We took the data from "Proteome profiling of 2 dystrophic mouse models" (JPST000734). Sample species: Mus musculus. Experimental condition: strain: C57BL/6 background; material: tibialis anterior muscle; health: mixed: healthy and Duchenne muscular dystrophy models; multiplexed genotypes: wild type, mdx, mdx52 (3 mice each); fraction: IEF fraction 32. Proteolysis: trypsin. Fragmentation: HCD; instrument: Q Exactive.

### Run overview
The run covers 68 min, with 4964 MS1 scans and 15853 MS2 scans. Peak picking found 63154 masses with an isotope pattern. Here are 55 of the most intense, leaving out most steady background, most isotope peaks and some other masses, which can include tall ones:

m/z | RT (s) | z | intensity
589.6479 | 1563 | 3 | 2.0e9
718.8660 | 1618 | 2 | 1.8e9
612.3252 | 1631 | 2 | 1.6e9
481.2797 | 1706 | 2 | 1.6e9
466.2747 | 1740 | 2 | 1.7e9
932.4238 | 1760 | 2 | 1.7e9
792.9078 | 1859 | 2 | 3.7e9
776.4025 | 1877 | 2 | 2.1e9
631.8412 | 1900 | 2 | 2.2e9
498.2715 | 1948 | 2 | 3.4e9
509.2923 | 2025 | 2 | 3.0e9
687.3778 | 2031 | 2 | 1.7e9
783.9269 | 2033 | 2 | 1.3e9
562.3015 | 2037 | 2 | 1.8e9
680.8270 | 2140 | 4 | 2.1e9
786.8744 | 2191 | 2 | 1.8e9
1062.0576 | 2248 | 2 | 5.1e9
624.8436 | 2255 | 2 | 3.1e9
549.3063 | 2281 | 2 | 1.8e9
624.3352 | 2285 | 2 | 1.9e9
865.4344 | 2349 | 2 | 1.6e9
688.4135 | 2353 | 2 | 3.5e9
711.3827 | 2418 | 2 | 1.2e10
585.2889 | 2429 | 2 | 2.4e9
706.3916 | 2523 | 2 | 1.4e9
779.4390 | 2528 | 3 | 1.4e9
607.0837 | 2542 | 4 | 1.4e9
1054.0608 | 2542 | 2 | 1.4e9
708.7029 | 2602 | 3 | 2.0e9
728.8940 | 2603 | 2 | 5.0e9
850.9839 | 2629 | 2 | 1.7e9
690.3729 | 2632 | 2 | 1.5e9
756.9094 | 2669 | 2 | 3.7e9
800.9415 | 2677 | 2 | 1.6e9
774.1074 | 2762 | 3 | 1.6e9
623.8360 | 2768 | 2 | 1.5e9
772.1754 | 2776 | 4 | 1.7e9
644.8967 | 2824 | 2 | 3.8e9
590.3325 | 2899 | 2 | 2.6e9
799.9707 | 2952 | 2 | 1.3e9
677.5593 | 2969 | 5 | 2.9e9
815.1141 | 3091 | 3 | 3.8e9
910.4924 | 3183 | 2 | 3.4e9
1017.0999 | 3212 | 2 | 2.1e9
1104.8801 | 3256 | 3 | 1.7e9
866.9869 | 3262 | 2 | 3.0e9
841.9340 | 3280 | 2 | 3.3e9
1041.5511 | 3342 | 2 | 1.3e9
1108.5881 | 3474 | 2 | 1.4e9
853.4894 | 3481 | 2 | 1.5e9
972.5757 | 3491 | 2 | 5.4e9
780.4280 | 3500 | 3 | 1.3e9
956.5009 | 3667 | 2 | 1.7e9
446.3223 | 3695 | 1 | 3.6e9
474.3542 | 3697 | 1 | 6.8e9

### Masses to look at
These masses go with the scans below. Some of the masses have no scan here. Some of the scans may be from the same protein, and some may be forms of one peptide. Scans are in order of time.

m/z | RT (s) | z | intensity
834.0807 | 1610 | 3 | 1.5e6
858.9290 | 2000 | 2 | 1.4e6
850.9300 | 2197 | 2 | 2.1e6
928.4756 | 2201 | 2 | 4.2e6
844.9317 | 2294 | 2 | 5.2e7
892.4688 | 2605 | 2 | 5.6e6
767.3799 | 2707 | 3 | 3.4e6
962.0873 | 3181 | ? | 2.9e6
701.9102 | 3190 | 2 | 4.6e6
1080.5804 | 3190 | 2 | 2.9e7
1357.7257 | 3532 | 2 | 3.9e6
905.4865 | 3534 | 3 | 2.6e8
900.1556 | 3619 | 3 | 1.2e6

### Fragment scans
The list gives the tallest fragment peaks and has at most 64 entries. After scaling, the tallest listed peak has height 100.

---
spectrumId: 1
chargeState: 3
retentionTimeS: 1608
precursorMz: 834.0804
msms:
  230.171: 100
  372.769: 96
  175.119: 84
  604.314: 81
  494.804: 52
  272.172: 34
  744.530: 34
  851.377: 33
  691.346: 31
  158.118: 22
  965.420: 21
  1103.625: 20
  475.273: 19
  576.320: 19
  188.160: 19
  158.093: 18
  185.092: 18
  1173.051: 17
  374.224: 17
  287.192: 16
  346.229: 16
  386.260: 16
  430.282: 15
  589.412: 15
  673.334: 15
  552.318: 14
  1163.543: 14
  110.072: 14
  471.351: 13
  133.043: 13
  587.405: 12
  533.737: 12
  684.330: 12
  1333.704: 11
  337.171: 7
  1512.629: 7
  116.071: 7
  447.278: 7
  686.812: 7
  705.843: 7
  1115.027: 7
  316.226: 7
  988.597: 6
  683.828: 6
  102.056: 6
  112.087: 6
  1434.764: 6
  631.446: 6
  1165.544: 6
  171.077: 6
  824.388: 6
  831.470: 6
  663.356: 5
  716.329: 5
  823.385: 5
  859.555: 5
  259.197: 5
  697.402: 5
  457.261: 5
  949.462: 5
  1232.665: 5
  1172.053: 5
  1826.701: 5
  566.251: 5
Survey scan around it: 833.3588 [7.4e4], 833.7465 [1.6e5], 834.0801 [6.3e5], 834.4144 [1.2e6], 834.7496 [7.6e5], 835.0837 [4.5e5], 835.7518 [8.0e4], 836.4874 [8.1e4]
Labelled peaks: 175.12 (y1), 631.45 (y3), 316.23 (y3(2+)), 744.53 (y4), 372.77 (y4(2+)), 859.56 (y5), 430.28 (y5(2+)), 988.60 (y6), 494.80 (y6(2+)), 1103.63 (y7), 552.32 (y7(2+)), 1232.67 (y8), 1434.76 (y10), 287.19 (b1), 374.22 (b2), 475.27 (b3), 604.31 (b4), 691.35 (b5), 851.38 (b6), 965.42 (b7), 1512.63 (b12), 158.09 (y1-NH3), 457.26 (b3-H2O), 673.33 (b5-H2O), 259.20 (a1), 346.23 (a2), 447.28 (a3), 576.32 (a4), 663.36 (a5), 823.39 (a6), 471.35 (internal LK[+229.1629]), 102.06 (imm. E), 112.09 (imm. R-NH3), 133.04 (imm. C(cam)), 230.17 (intact tag), 824.39 (a6 M+1)
Shortlist:
#1 [+229.1629]-GSTESC[+57.0215]NTTTEDEDLK[+229.1629]VR	very high, 99%

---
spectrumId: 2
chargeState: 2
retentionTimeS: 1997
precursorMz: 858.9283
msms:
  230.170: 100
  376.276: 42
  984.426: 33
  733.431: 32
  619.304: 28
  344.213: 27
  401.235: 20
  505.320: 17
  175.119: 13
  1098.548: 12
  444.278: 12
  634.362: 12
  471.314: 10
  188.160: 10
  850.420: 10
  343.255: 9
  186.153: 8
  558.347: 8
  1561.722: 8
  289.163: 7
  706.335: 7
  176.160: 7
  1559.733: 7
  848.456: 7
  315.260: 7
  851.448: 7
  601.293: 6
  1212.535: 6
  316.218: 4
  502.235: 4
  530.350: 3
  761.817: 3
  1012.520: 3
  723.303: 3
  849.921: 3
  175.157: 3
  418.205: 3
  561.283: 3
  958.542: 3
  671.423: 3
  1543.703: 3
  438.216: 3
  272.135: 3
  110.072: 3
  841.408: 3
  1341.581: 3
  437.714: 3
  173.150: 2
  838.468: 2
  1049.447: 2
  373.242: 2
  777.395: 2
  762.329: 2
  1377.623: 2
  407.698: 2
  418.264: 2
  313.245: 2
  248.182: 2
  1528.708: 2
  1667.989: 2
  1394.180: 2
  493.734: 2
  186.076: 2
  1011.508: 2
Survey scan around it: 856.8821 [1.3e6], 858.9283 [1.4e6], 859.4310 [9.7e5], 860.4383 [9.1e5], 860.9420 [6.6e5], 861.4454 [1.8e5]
Labelled peaks: 376.28 (y1), 505.32 (y2), 634.36 (y3), 733.43 (y4), 848.46 (y5), 1098.55 (y7), 344.21 (b1), 401.24 (b2), 619.30 (b3), 706.34 (b4), 984.43 (b6), 1212.54 (b8), 1341.58 (b9), 601.29 (b3-H2O), 316.22 (a1), 373.24 (a2), 849.92 (precursor-H2O(2+)), 850.42 (precursor-NH3(2+)), 230.17 (intact tag)
Shortlist:
#1 [+229.1629]-NGW[+31.9898]SYDVEEK[+229.1629]	high, 90%

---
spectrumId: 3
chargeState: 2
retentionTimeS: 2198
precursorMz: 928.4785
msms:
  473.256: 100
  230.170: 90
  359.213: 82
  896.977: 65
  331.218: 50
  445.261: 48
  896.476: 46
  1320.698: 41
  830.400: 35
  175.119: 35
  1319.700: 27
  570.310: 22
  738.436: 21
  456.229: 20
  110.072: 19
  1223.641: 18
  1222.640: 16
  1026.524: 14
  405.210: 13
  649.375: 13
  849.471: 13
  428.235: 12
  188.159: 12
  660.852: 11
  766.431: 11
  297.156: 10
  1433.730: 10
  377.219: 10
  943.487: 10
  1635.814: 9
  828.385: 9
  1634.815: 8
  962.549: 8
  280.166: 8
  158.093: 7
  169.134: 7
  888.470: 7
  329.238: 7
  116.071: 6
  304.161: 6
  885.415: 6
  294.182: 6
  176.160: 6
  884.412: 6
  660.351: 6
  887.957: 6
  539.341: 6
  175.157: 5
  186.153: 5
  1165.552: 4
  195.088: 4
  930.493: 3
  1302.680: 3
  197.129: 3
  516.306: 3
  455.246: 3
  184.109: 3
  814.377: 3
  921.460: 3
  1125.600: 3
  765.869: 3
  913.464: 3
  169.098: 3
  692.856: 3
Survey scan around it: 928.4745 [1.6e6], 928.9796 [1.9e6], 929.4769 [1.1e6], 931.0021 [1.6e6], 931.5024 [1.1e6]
Labelled peaks: 175.12 (y1), 304.16 (y2), 405.21 (y3), 830.40 (y7), 943.49 (y8), 359.21 (b1), 473.26 (b2), 570.31 (b3), 766.43 (b5), 913.46 (b6), 158.09 (y1-NH3), 1026.52 (y9-CH4SO), 1222.64 (y11-CH4SO), 1319.70 (y12-CH4SO), 455.25 (b2-H2O), 456.23 (b2-NH3), 849.47 (b6-CH4SO), 962.55 (b7-CH4SO), 1433.73 (b11-H2O), 331.22 (a1), 445.26 (a2), 738.44 (a5), 896.48 (precursor-CH4SO(2+)), 169.10 (internal PA), 169.13 (internal PV-CO), 197.13 (internal PV), 294.18 (internal PPV), 297.16 (internal PAQ), 230.17 (intact tag), 896.98 (precursor-CH4SO(2+) M+1), 1223.64 (y11-CH4SO M+1), 1320.70 (y12-CH4SO M+1)
Shortlist:
#1 [+229.1629]-ENPPVM[+15.9949]LPAQETER	very high, 99%

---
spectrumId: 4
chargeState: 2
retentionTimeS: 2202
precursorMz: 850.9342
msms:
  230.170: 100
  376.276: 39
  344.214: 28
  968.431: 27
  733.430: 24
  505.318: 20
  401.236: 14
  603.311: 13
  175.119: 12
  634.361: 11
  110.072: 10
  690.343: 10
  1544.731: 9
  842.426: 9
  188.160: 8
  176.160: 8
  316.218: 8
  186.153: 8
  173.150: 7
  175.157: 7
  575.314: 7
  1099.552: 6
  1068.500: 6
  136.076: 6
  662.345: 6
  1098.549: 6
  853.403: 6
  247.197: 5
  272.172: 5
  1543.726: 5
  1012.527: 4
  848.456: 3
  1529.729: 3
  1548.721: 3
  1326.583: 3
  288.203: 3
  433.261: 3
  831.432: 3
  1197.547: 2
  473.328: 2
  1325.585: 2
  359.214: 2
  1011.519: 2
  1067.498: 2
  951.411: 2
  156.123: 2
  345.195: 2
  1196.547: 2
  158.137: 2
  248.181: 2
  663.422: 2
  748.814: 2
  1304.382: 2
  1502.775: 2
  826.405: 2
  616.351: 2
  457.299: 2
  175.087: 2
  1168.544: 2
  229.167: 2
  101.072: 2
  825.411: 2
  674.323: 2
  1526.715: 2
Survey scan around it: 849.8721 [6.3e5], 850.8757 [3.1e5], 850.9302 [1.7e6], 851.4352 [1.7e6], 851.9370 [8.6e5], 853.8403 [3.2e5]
Relative to scan 2, the neutral mass is about 15.99 Da lighter. Shared peaks include scan 2's b1, b2, y1, y2, y3, y4, y5 and y7. Moved by the same mass: scan 2's b3 to 603.31, b4 to 690.34, b6 to 968.43, b8 to 1196.55, b9 to 1325.59.
Labelled peaks: 376.28 (y1), 505.32 (y2), 634.36 (y3), 733.43 (y4), 848.46 (y5), 1011.52 (y6), 1098.55 (y7), 344.21 (b1), 401.24 (b2), 603.31 (b3), 690.34 (b4), 853.40 (b5), 968.43 (b6), 1067.50 (b7), 1196.55 (b8), 1325.59 (b9), 616.35 (y3-H2O), 831.43 (y5-NH3), 951.41 (b6-NH3), 316.22 (a1), 575.31 (a3), 662.35 (a4), 825.41 (a5), 1168.54 (a8), 136.08 (imm. Y), 230.17 (intact tag), 1099.55 (y7 M+1), 1197.55 (b8 M+1), 1326.58 (b9 M+1)
Shortlist:
#1 [+229.1629]-NGW[+15.9949]SYDVEEK[+229.1629]	high, 90%

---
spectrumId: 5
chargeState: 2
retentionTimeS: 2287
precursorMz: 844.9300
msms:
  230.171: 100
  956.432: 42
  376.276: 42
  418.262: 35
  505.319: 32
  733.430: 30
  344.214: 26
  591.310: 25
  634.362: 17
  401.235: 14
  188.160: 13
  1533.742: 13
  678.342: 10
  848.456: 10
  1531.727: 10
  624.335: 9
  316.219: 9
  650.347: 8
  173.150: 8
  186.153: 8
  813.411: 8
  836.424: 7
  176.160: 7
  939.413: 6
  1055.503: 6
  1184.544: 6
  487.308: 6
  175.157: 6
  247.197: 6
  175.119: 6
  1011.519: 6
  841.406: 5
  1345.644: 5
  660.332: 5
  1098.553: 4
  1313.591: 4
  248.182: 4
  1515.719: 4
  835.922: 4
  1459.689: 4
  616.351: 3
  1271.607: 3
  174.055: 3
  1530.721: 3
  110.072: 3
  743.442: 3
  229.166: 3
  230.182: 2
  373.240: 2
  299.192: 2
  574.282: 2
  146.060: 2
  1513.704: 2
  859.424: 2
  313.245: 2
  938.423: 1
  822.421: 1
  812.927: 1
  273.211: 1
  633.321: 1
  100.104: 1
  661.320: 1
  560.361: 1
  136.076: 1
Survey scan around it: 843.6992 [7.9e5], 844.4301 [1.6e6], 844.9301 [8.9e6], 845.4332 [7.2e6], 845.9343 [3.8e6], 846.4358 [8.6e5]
Relative to scan 4, the neutral mass is about 12.01 Da lighter. Shared peaks include scan 4's b2, y1, y2, y3, y4, y5, y6 and y7. Shifted by that mass: scan 4's b3 to 591.31, b4 to 678.34, b5 to 841.41, b6 to 956.43, b7 to 1055.50.
Labelled peaks: 376.28 (y1), 505.32 (y2), 634.36 (y3), 733.43 (y4), 848.46 (y5), 1011.52 (y6), 1098.55 (y7), 1345.64 (y9), 344.21 (b1), 401.24 (b2), 591.31 (b3), 678.34 (b4), 841.41 (b5), 956.43 (b6), 1055.50 (b7), 1184.54 (b8), 1313.59 (b9), 487.31 (y2-H2O), 616.35 (y3-H2O), 1271.61 (y8-NH3), 574.28 (b3-NH3), 660.33 (b4-H2O), 661.32 (b4-NH3), 938.42 (b6-H2O), 939.41 (b6-NH3), 316.22 (a1), 373.24 (a2), 650.35 (a4), 813.41 (a5), 835.92 (precursor-H2O(2+)), 836.42 (precursor-NH3(2+)), 136.08 (imm. Y), 230.17 (intact tag)
Shortlist:
#1 [+229.1629]-NGW[+3.9949]SYDVEEK[+229.1629]	high, 90%

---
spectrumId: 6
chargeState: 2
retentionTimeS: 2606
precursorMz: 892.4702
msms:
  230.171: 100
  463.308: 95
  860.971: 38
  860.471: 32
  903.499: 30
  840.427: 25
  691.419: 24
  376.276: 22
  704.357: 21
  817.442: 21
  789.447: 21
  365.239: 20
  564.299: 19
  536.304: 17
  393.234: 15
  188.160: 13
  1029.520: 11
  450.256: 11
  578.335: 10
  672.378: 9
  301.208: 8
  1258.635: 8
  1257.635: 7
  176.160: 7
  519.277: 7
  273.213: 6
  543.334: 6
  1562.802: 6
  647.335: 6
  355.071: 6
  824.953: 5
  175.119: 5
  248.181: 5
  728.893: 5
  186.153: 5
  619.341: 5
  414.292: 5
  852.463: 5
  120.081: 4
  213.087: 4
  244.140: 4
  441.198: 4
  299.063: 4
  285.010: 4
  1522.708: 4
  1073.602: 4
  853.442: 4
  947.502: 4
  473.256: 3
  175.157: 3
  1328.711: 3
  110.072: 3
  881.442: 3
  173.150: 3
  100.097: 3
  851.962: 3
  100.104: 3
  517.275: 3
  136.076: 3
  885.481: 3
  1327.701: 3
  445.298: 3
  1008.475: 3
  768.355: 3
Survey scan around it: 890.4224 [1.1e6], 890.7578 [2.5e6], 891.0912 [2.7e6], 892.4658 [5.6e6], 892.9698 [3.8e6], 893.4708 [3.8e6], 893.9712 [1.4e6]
Labelled peaks: 376.28 (y1), 463.31 (y2), 578.34 (y3), 691.42 (y4), 903.50 (y6), 1073.60 (y8), 393.23 (b1), 450.26 (b2), 564.30 (b3), 768.36 (b5), 881.44 (b6), 445.30 (y2-H2O), 885.48 (y6-H2O), 1327.70 (y11-CH4SO), 647.34 (b4-CH4SO), 704.36 (b5-CH4SO), 817.44 (b6-CH4SO), 1029.52 (b8-CH4SO), 1257.64 (b10-CH4SO), 365.24 (a1), 536.30 (a3), 853.44 (a6), 860.47 (precursor-CH4SO(2+)), 441.20 (internal PDID), 136.08 (imm. Y), 230.17 (intact tag), 860.97 (precursor-CH4SO(2+) M+1), 1258.64 (b10-CH4SO M+1), 1328.71 (y11-CH4SO M+1)
Shortlist:
#1 [+229.1629]-YGNM[+15.9949]GLPDIDSK[+229.1629]	very high, 99%

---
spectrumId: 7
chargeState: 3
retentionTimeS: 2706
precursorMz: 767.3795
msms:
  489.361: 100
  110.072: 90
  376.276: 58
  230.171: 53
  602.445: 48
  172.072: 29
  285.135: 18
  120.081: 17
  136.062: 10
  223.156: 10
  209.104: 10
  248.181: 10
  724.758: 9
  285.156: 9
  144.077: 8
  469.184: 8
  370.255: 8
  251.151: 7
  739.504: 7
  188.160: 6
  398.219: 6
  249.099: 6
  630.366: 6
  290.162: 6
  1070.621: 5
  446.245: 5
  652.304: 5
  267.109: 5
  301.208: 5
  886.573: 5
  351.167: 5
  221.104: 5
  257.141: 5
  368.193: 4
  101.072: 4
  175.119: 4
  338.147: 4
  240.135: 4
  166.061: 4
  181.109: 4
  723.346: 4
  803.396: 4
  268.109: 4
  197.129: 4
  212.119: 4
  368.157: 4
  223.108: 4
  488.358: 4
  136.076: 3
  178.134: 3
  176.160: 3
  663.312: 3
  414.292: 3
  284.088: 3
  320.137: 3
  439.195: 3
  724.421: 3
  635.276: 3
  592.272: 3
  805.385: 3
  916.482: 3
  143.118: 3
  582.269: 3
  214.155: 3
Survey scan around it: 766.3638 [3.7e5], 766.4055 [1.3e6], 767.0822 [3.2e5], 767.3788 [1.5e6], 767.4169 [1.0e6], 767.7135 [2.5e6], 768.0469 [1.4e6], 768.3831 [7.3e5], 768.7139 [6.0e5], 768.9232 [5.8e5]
Labelled peaks: none made
Shortlist: unassigned

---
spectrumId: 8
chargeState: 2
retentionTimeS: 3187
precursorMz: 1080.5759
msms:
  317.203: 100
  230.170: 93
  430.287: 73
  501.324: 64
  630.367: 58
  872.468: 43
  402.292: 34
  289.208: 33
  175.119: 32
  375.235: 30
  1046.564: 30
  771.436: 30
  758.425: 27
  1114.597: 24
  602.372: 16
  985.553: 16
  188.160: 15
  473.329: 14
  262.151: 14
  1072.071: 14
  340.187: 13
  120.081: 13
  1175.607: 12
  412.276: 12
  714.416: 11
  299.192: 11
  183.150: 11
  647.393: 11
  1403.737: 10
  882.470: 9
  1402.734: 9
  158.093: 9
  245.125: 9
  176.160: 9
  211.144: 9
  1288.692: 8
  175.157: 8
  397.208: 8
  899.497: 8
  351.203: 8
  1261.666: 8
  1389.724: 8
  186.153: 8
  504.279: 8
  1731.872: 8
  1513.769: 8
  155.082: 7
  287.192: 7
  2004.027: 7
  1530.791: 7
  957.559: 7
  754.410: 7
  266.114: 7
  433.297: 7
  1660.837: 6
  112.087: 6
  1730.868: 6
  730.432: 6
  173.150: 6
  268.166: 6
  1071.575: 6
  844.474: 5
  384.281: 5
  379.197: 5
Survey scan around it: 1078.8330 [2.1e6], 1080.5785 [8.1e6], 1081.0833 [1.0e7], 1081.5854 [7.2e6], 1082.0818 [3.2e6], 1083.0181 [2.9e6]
Labelled peaks: 175.12 (y1), 262.15 (y2), 375.24 (y3), 504.28 (y4), 714.42 (y6), 771.44 (y7), 899.50 (y8), 1046.56 (y9), 1175.61 (y10), 1288.69 (y11), 1402.73 (y12), 1530.79 (y13), 1730.87 (y15), 317.20 (b1), 430.29 (b2), 501.32 (b3), 630.37 (b4), 758.43 (b5), 872.47 (b6), 985.55 (b7), 1114.60 (b8), 1261.67 (b9), 1389.72 (b10), 158.09 (y1-NH3), 245.13 (y2-NH3), 754.41 (y7-NH3), 882.47 (y8-NH3), 1513.77 (y13-NH3), 412.28 (b2-H2O), 289.21 (a1), 402.29 (a2), 473.33 (a3), 602.37 (a4), 730.43 (a5), 844.47 (a6), 957.56 (a7), 1071.58 (precursor-H2O(2+)), 1072.07 (precursor-NH3(2+)), 155.08 (internal GP), 183.15 (internal PL-CO), 211.14 (internal PL), 268.17 (internal GPL), 340.19 (internal PLE), 397.21 (internal GPLE), 112.09 (imm. R-NH3), 120.08 (imm. F), 230.17 (intact tag), 1403.74 (y12 M+1), 1731.87 (y15 M+1)
Shortlist:
#1 [+229.1629]-SLAEQNLEFQGPLEISR	very high, 99%

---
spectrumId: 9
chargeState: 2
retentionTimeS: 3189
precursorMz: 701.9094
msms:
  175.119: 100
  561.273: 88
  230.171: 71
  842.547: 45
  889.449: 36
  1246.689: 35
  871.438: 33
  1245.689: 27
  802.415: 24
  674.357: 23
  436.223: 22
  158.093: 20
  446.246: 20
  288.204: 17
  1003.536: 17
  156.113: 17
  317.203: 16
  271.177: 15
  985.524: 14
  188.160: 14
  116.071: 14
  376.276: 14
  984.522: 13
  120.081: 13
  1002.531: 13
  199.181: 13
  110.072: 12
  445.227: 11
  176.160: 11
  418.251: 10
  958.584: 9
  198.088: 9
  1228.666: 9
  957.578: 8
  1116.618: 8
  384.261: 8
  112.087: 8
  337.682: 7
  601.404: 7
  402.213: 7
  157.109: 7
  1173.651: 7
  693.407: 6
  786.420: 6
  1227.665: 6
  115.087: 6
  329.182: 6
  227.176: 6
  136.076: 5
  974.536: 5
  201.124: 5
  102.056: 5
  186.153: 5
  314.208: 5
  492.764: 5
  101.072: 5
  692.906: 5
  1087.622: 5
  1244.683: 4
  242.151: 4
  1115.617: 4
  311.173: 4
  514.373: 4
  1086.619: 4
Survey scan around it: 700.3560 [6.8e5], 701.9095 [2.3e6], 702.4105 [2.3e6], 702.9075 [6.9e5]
Labelled peaks: 175.12 (y1), 288.20 (y2), 514.37 (y4), 601.40 (y5), 842.55 (y7), 957.58 (y8), 1086.62 (y9), 317.20 (b1), 446.25 (b2), 561.27 (b3), 674.36 (b4), 802.42 (b5), 889.45 (b6), 1002.53 (b7), 1115.62 (b8), 157.11 (y1-H2O), 158.09 (y1-NH3), 271.18 (y2-NH3), 384.26 (y3-NH3), 871.44 (b6-H2O), 984.52 (b7-H2O), 418.25 (a2), 974.54 (a7), 1087.62 (a8), 692.91 (precursor-H2O(2+)), 199.18 (internal LL-CO), 201.12 (internal SL), 227.18 (internal LL), 242.15 (internal LQ), 311.17 (internal LQS-H2O), 314.21 (internal SLL), 329.18 (internal LQS), 101.07 (imm. Q), 102.06 (imm. E), 112.09 (imm. R-NH3), 230.17 (intact tag), 693.41 (precursor-H2O(2+) M+1), 958.58 (y8 M+1), 985.52 (b7-H2O M+1)
Shortlist:
#1 [+229.1629]-SEDLQSLLLR	very high, 99%

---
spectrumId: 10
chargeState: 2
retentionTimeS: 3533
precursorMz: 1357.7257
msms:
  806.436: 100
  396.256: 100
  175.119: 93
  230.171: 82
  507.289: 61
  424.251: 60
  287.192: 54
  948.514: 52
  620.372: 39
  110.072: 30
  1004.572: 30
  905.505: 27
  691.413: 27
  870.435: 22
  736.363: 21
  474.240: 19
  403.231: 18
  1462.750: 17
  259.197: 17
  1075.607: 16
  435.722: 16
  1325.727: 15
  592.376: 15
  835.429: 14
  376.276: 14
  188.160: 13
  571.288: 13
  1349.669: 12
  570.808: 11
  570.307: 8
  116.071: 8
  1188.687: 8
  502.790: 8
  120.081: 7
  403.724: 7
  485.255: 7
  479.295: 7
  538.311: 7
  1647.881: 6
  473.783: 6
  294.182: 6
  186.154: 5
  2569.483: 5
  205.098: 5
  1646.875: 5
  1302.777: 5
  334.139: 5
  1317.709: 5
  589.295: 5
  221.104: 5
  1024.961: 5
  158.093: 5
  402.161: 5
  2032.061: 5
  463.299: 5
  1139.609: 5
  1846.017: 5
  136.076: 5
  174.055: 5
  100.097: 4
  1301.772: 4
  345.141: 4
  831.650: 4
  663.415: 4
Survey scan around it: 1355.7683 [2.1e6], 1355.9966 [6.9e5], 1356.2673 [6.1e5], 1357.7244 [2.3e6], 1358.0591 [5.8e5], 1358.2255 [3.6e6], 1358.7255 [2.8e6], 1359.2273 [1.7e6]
Labelled peaks: 175.12 (y1), 403.23 (y3), 589.30 (y5), 736.36 (y6), 835.43 (y7), 948.51 (y8), 1349.67 (y12), 1462.75 (y13), 1646.88 (y15), 287.19 (b1), 424.25 (b2), 571.29 (b3), 870.44 (b6), 1139.61 (b9), 158.09 (y1-NH3), 507.29 (b3-CH4SO), 620.37 (b4-CH4SO), 691.41 (b5-CH4SO), 806.44 (b6-CH4SO), 905.51 (b7-CH4SO), 1004.57 (b8-CH4SO), 1075.61 (b9-CH4SO), 1301.77 (b11-CH4SO), 259.20 (a1), 396.26 (a2), 1325.73 (precursor-CH4SO(2+)), 205.10 (internal FG), 334.14 (internal FGE), 345.14 (internal TQD), 402.16 (internal GTQD), 110.07 (imm. H), 120.08 (imm. F), 230.17 (intact tag), 1302.78 (b11-CH4SO M+1), 1647.88 (y15 M+1)
Shortlist:
#1 [+229.1629]-GHM[+15.9949]LADVVAIIGTQDIVFGEIDR	very high, 99%

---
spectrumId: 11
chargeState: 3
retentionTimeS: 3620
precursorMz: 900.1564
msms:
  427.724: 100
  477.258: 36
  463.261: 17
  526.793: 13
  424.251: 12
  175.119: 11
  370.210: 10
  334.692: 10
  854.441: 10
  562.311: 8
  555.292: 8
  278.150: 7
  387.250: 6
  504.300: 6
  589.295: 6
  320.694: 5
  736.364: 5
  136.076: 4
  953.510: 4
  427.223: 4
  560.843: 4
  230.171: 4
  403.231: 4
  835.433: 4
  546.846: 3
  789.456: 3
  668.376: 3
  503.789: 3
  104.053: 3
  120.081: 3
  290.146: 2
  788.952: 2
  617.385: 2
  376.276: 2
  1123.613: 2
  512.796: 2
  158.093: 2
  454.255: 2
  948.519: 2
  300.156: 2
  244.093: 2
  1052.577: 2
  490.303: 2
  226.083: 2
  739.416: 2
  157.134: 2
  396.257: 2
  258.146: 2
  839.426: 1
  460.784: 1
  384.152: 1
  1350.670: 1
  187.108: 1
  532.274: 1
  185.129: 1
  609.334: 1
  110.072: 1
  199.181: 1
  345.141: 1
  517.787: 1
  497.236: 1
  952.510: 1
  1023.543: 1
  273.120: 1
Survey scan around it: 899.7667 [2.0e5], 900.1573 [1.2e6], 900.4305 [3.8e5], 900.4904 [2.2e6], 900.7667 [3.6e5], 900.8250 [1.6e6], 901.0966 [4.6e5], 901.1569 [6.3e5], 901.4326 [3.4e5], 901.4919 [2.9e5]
Compared with scan 10, this peptide measures about 15.99 Da lighter. Recurring here: scan 10's b2, y1, y3, y5, y6, y7 and y8. Moved by the same mass: scan 10's b3 to 555.29, b6 to 854.44, b9 to 1123.61.
Labelled peaks: 175.12 (y1), 290.15 (y2), 403.23 (y3), 532.27 (y4), 589.30 (y5), 736.36 (y6), 835.43 (y7), 948.52 (y8), 424.25 (b2), 555.29 (b3), 278.15 (b3(2+)), 668.38 (b4), 334.69 (b4(2+)), 739.42 (b5), 370.21 (b5(2+)), 854.44 (b6), 427.72 (b6(2+)), 953.51 (b7), 477.26 (b7(2+)), 1052.58 (b8), 526.79 (b8(2+)), 1123.61 (b9), 562.31 (b9(2+)), 158.09 (y1-NH3), 273.12 (y2-NH3), 517.79 (b8-H2O(2+)), 396.26 (a2), 157.13 (internal LA-CO), 185.13 (internal LA), 244.09 (internal QD), 300.16 (internal LAD), 345.14 (internal TQD), 104.05 (imm. M), 110.07 (imm. H), 120.08 (imm. F), 230.17 (intact tag)
Shortlist:
#1 [+229.1629]-GHMLADVVAIIGTQDIVFGEIDR	very high, 99%

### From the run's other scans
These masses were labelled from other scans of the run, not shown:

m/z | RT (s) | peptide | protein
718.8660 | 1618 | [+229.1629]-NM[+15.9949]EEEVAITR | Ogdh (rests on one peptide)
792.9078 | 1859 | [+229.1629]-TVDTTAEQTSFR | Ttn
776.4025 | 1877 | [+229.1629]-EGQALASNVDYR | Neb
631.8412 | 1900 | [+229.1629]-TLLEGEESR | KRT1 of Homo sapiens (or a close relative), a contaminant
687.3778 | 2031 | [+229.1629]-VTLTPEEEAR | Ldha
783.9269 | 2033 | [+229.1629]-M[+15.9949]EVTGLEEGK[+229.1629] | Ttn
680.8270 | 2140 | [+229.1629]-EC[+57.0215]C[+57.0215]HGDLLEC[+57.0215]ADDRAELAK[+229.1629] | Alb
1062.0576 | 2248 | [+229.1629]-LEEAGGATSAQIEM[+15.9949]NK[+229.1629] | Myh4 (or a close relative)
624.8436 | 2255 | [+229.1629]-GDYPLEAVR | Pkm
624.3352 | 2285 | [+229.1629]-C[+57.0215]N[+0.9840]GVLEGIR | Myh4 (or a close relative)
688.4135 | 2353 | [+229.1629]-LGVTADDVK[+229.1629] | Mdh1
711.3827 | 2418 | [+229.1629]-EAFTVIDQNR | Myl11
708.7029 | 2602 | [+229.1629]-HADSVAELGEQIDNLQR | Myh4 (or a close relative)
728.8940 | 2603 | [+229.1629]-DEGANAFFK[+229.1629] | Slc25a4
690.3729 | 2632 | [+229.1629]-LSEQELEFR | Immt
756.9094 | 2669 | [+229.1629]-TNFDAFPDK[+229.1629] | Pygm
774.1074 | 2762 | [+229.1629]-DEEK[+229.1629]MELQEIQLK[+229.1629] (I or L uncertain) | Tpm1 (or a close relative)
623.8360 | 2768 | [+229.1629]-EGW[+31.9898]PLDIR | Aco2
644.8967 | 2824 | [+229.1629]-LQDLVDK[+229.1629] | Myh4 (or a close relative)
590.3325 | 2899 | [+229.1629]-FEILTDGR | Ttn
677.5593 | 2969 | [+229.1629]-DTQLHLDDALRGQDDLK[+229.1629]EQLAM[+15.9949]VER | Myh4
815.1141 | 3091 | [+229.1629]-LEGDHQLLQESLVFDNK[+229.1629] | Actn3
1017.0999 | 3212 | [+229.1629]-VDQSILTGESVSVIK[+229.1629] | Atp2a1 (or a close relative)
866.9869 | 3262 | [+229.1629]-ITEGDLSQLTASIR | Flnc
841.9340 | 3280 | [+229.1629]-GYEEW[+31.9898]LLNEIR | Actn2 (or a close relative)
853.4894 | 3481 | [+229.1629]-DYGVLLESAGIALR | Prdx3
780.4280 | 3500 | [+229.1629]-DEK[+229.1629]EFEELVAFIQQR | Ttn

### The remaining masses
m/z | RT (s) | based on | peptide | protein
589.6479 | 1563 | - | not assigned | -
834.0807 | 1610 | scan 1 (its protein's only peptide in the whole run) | [+229.1629]-GSTESC[+57.0215]NTTTEDEDLK[+229.1629]VR | Camk2g (rests on one peptide)
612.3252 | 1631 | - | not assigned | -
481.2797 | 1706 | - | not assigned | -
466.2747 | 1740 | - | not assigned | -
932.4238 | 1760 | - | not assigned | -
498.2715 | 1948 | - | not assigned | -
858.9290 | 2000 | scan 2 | [+229.1629]-NGW[+31.9898]SYDVEEK[+229.1629] | Ndufs4
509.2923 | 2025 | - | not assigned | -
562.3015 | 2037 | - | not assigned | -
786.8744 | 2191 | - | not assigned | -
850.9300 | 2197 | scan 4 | [+229.1629]-NGW[+15.9949]SYDVEEK[+229.1629] | Ndufs4
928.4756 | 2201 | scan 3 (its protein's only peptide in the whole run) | [+229.1629]-ENPPVM[+15.9949]LPAQETER | Ric8a (rests on one peptide)
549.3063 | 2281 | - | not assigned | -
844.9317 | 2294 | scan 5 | [+229.1629]-NGW[+3.9949]SYDVEEK[+229.1629] | Ndufs4
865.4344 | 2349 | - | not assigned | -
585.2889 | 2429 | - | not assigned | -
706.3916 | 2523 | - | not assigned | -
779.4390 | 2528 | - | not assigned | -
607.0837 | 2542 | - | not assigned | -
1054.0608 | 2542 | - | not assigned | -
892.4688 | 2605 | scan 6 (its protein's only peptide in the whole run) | [+229.1629]-YGNM[+15.9949]GLPDIDSK[+229.1629] | Unc93b1 (rests on one peptide)
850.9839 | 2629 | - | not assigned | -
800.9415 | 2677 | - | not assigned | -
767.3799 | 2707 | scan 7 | not assigned | -
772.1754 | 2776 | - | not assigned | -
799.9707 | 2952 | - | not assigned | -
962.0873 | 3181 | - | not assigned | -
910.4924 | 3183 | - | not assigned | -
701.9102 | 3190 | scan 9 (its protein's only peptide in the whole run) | [+229.1629]-SEDLQSLLLR | Casp9 (rests on one peptide)
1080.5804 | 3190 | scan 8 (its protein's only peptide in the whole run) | [+229.1629]-SLAEQNLEFQGPLEISR | Vps37c (rests on one peptide)
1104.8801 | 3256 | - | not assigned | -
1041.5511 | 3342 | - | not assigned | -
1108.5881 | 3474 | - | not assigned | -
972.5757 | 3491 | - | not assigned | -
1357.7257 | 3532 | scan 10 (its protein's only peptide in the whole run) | [+229.1629]-GHM[+15.9949]LADVVAIIGTQDIVFGEIDR | Ndufs2 (rests on one peptide)
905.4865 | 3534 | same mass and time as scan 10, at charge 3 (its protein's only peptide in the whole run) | [+229.1629]-GHM[+15.9949]LADVVAIIGTQDIVFGEIDR | Ndufs2 (rests on one peptide)
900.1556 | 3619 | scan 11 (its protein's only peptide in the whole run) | [+229.1629]-GHMLADVVAIIGTQDIVFGEIDR | Ndufs2 (rests on one peptide)
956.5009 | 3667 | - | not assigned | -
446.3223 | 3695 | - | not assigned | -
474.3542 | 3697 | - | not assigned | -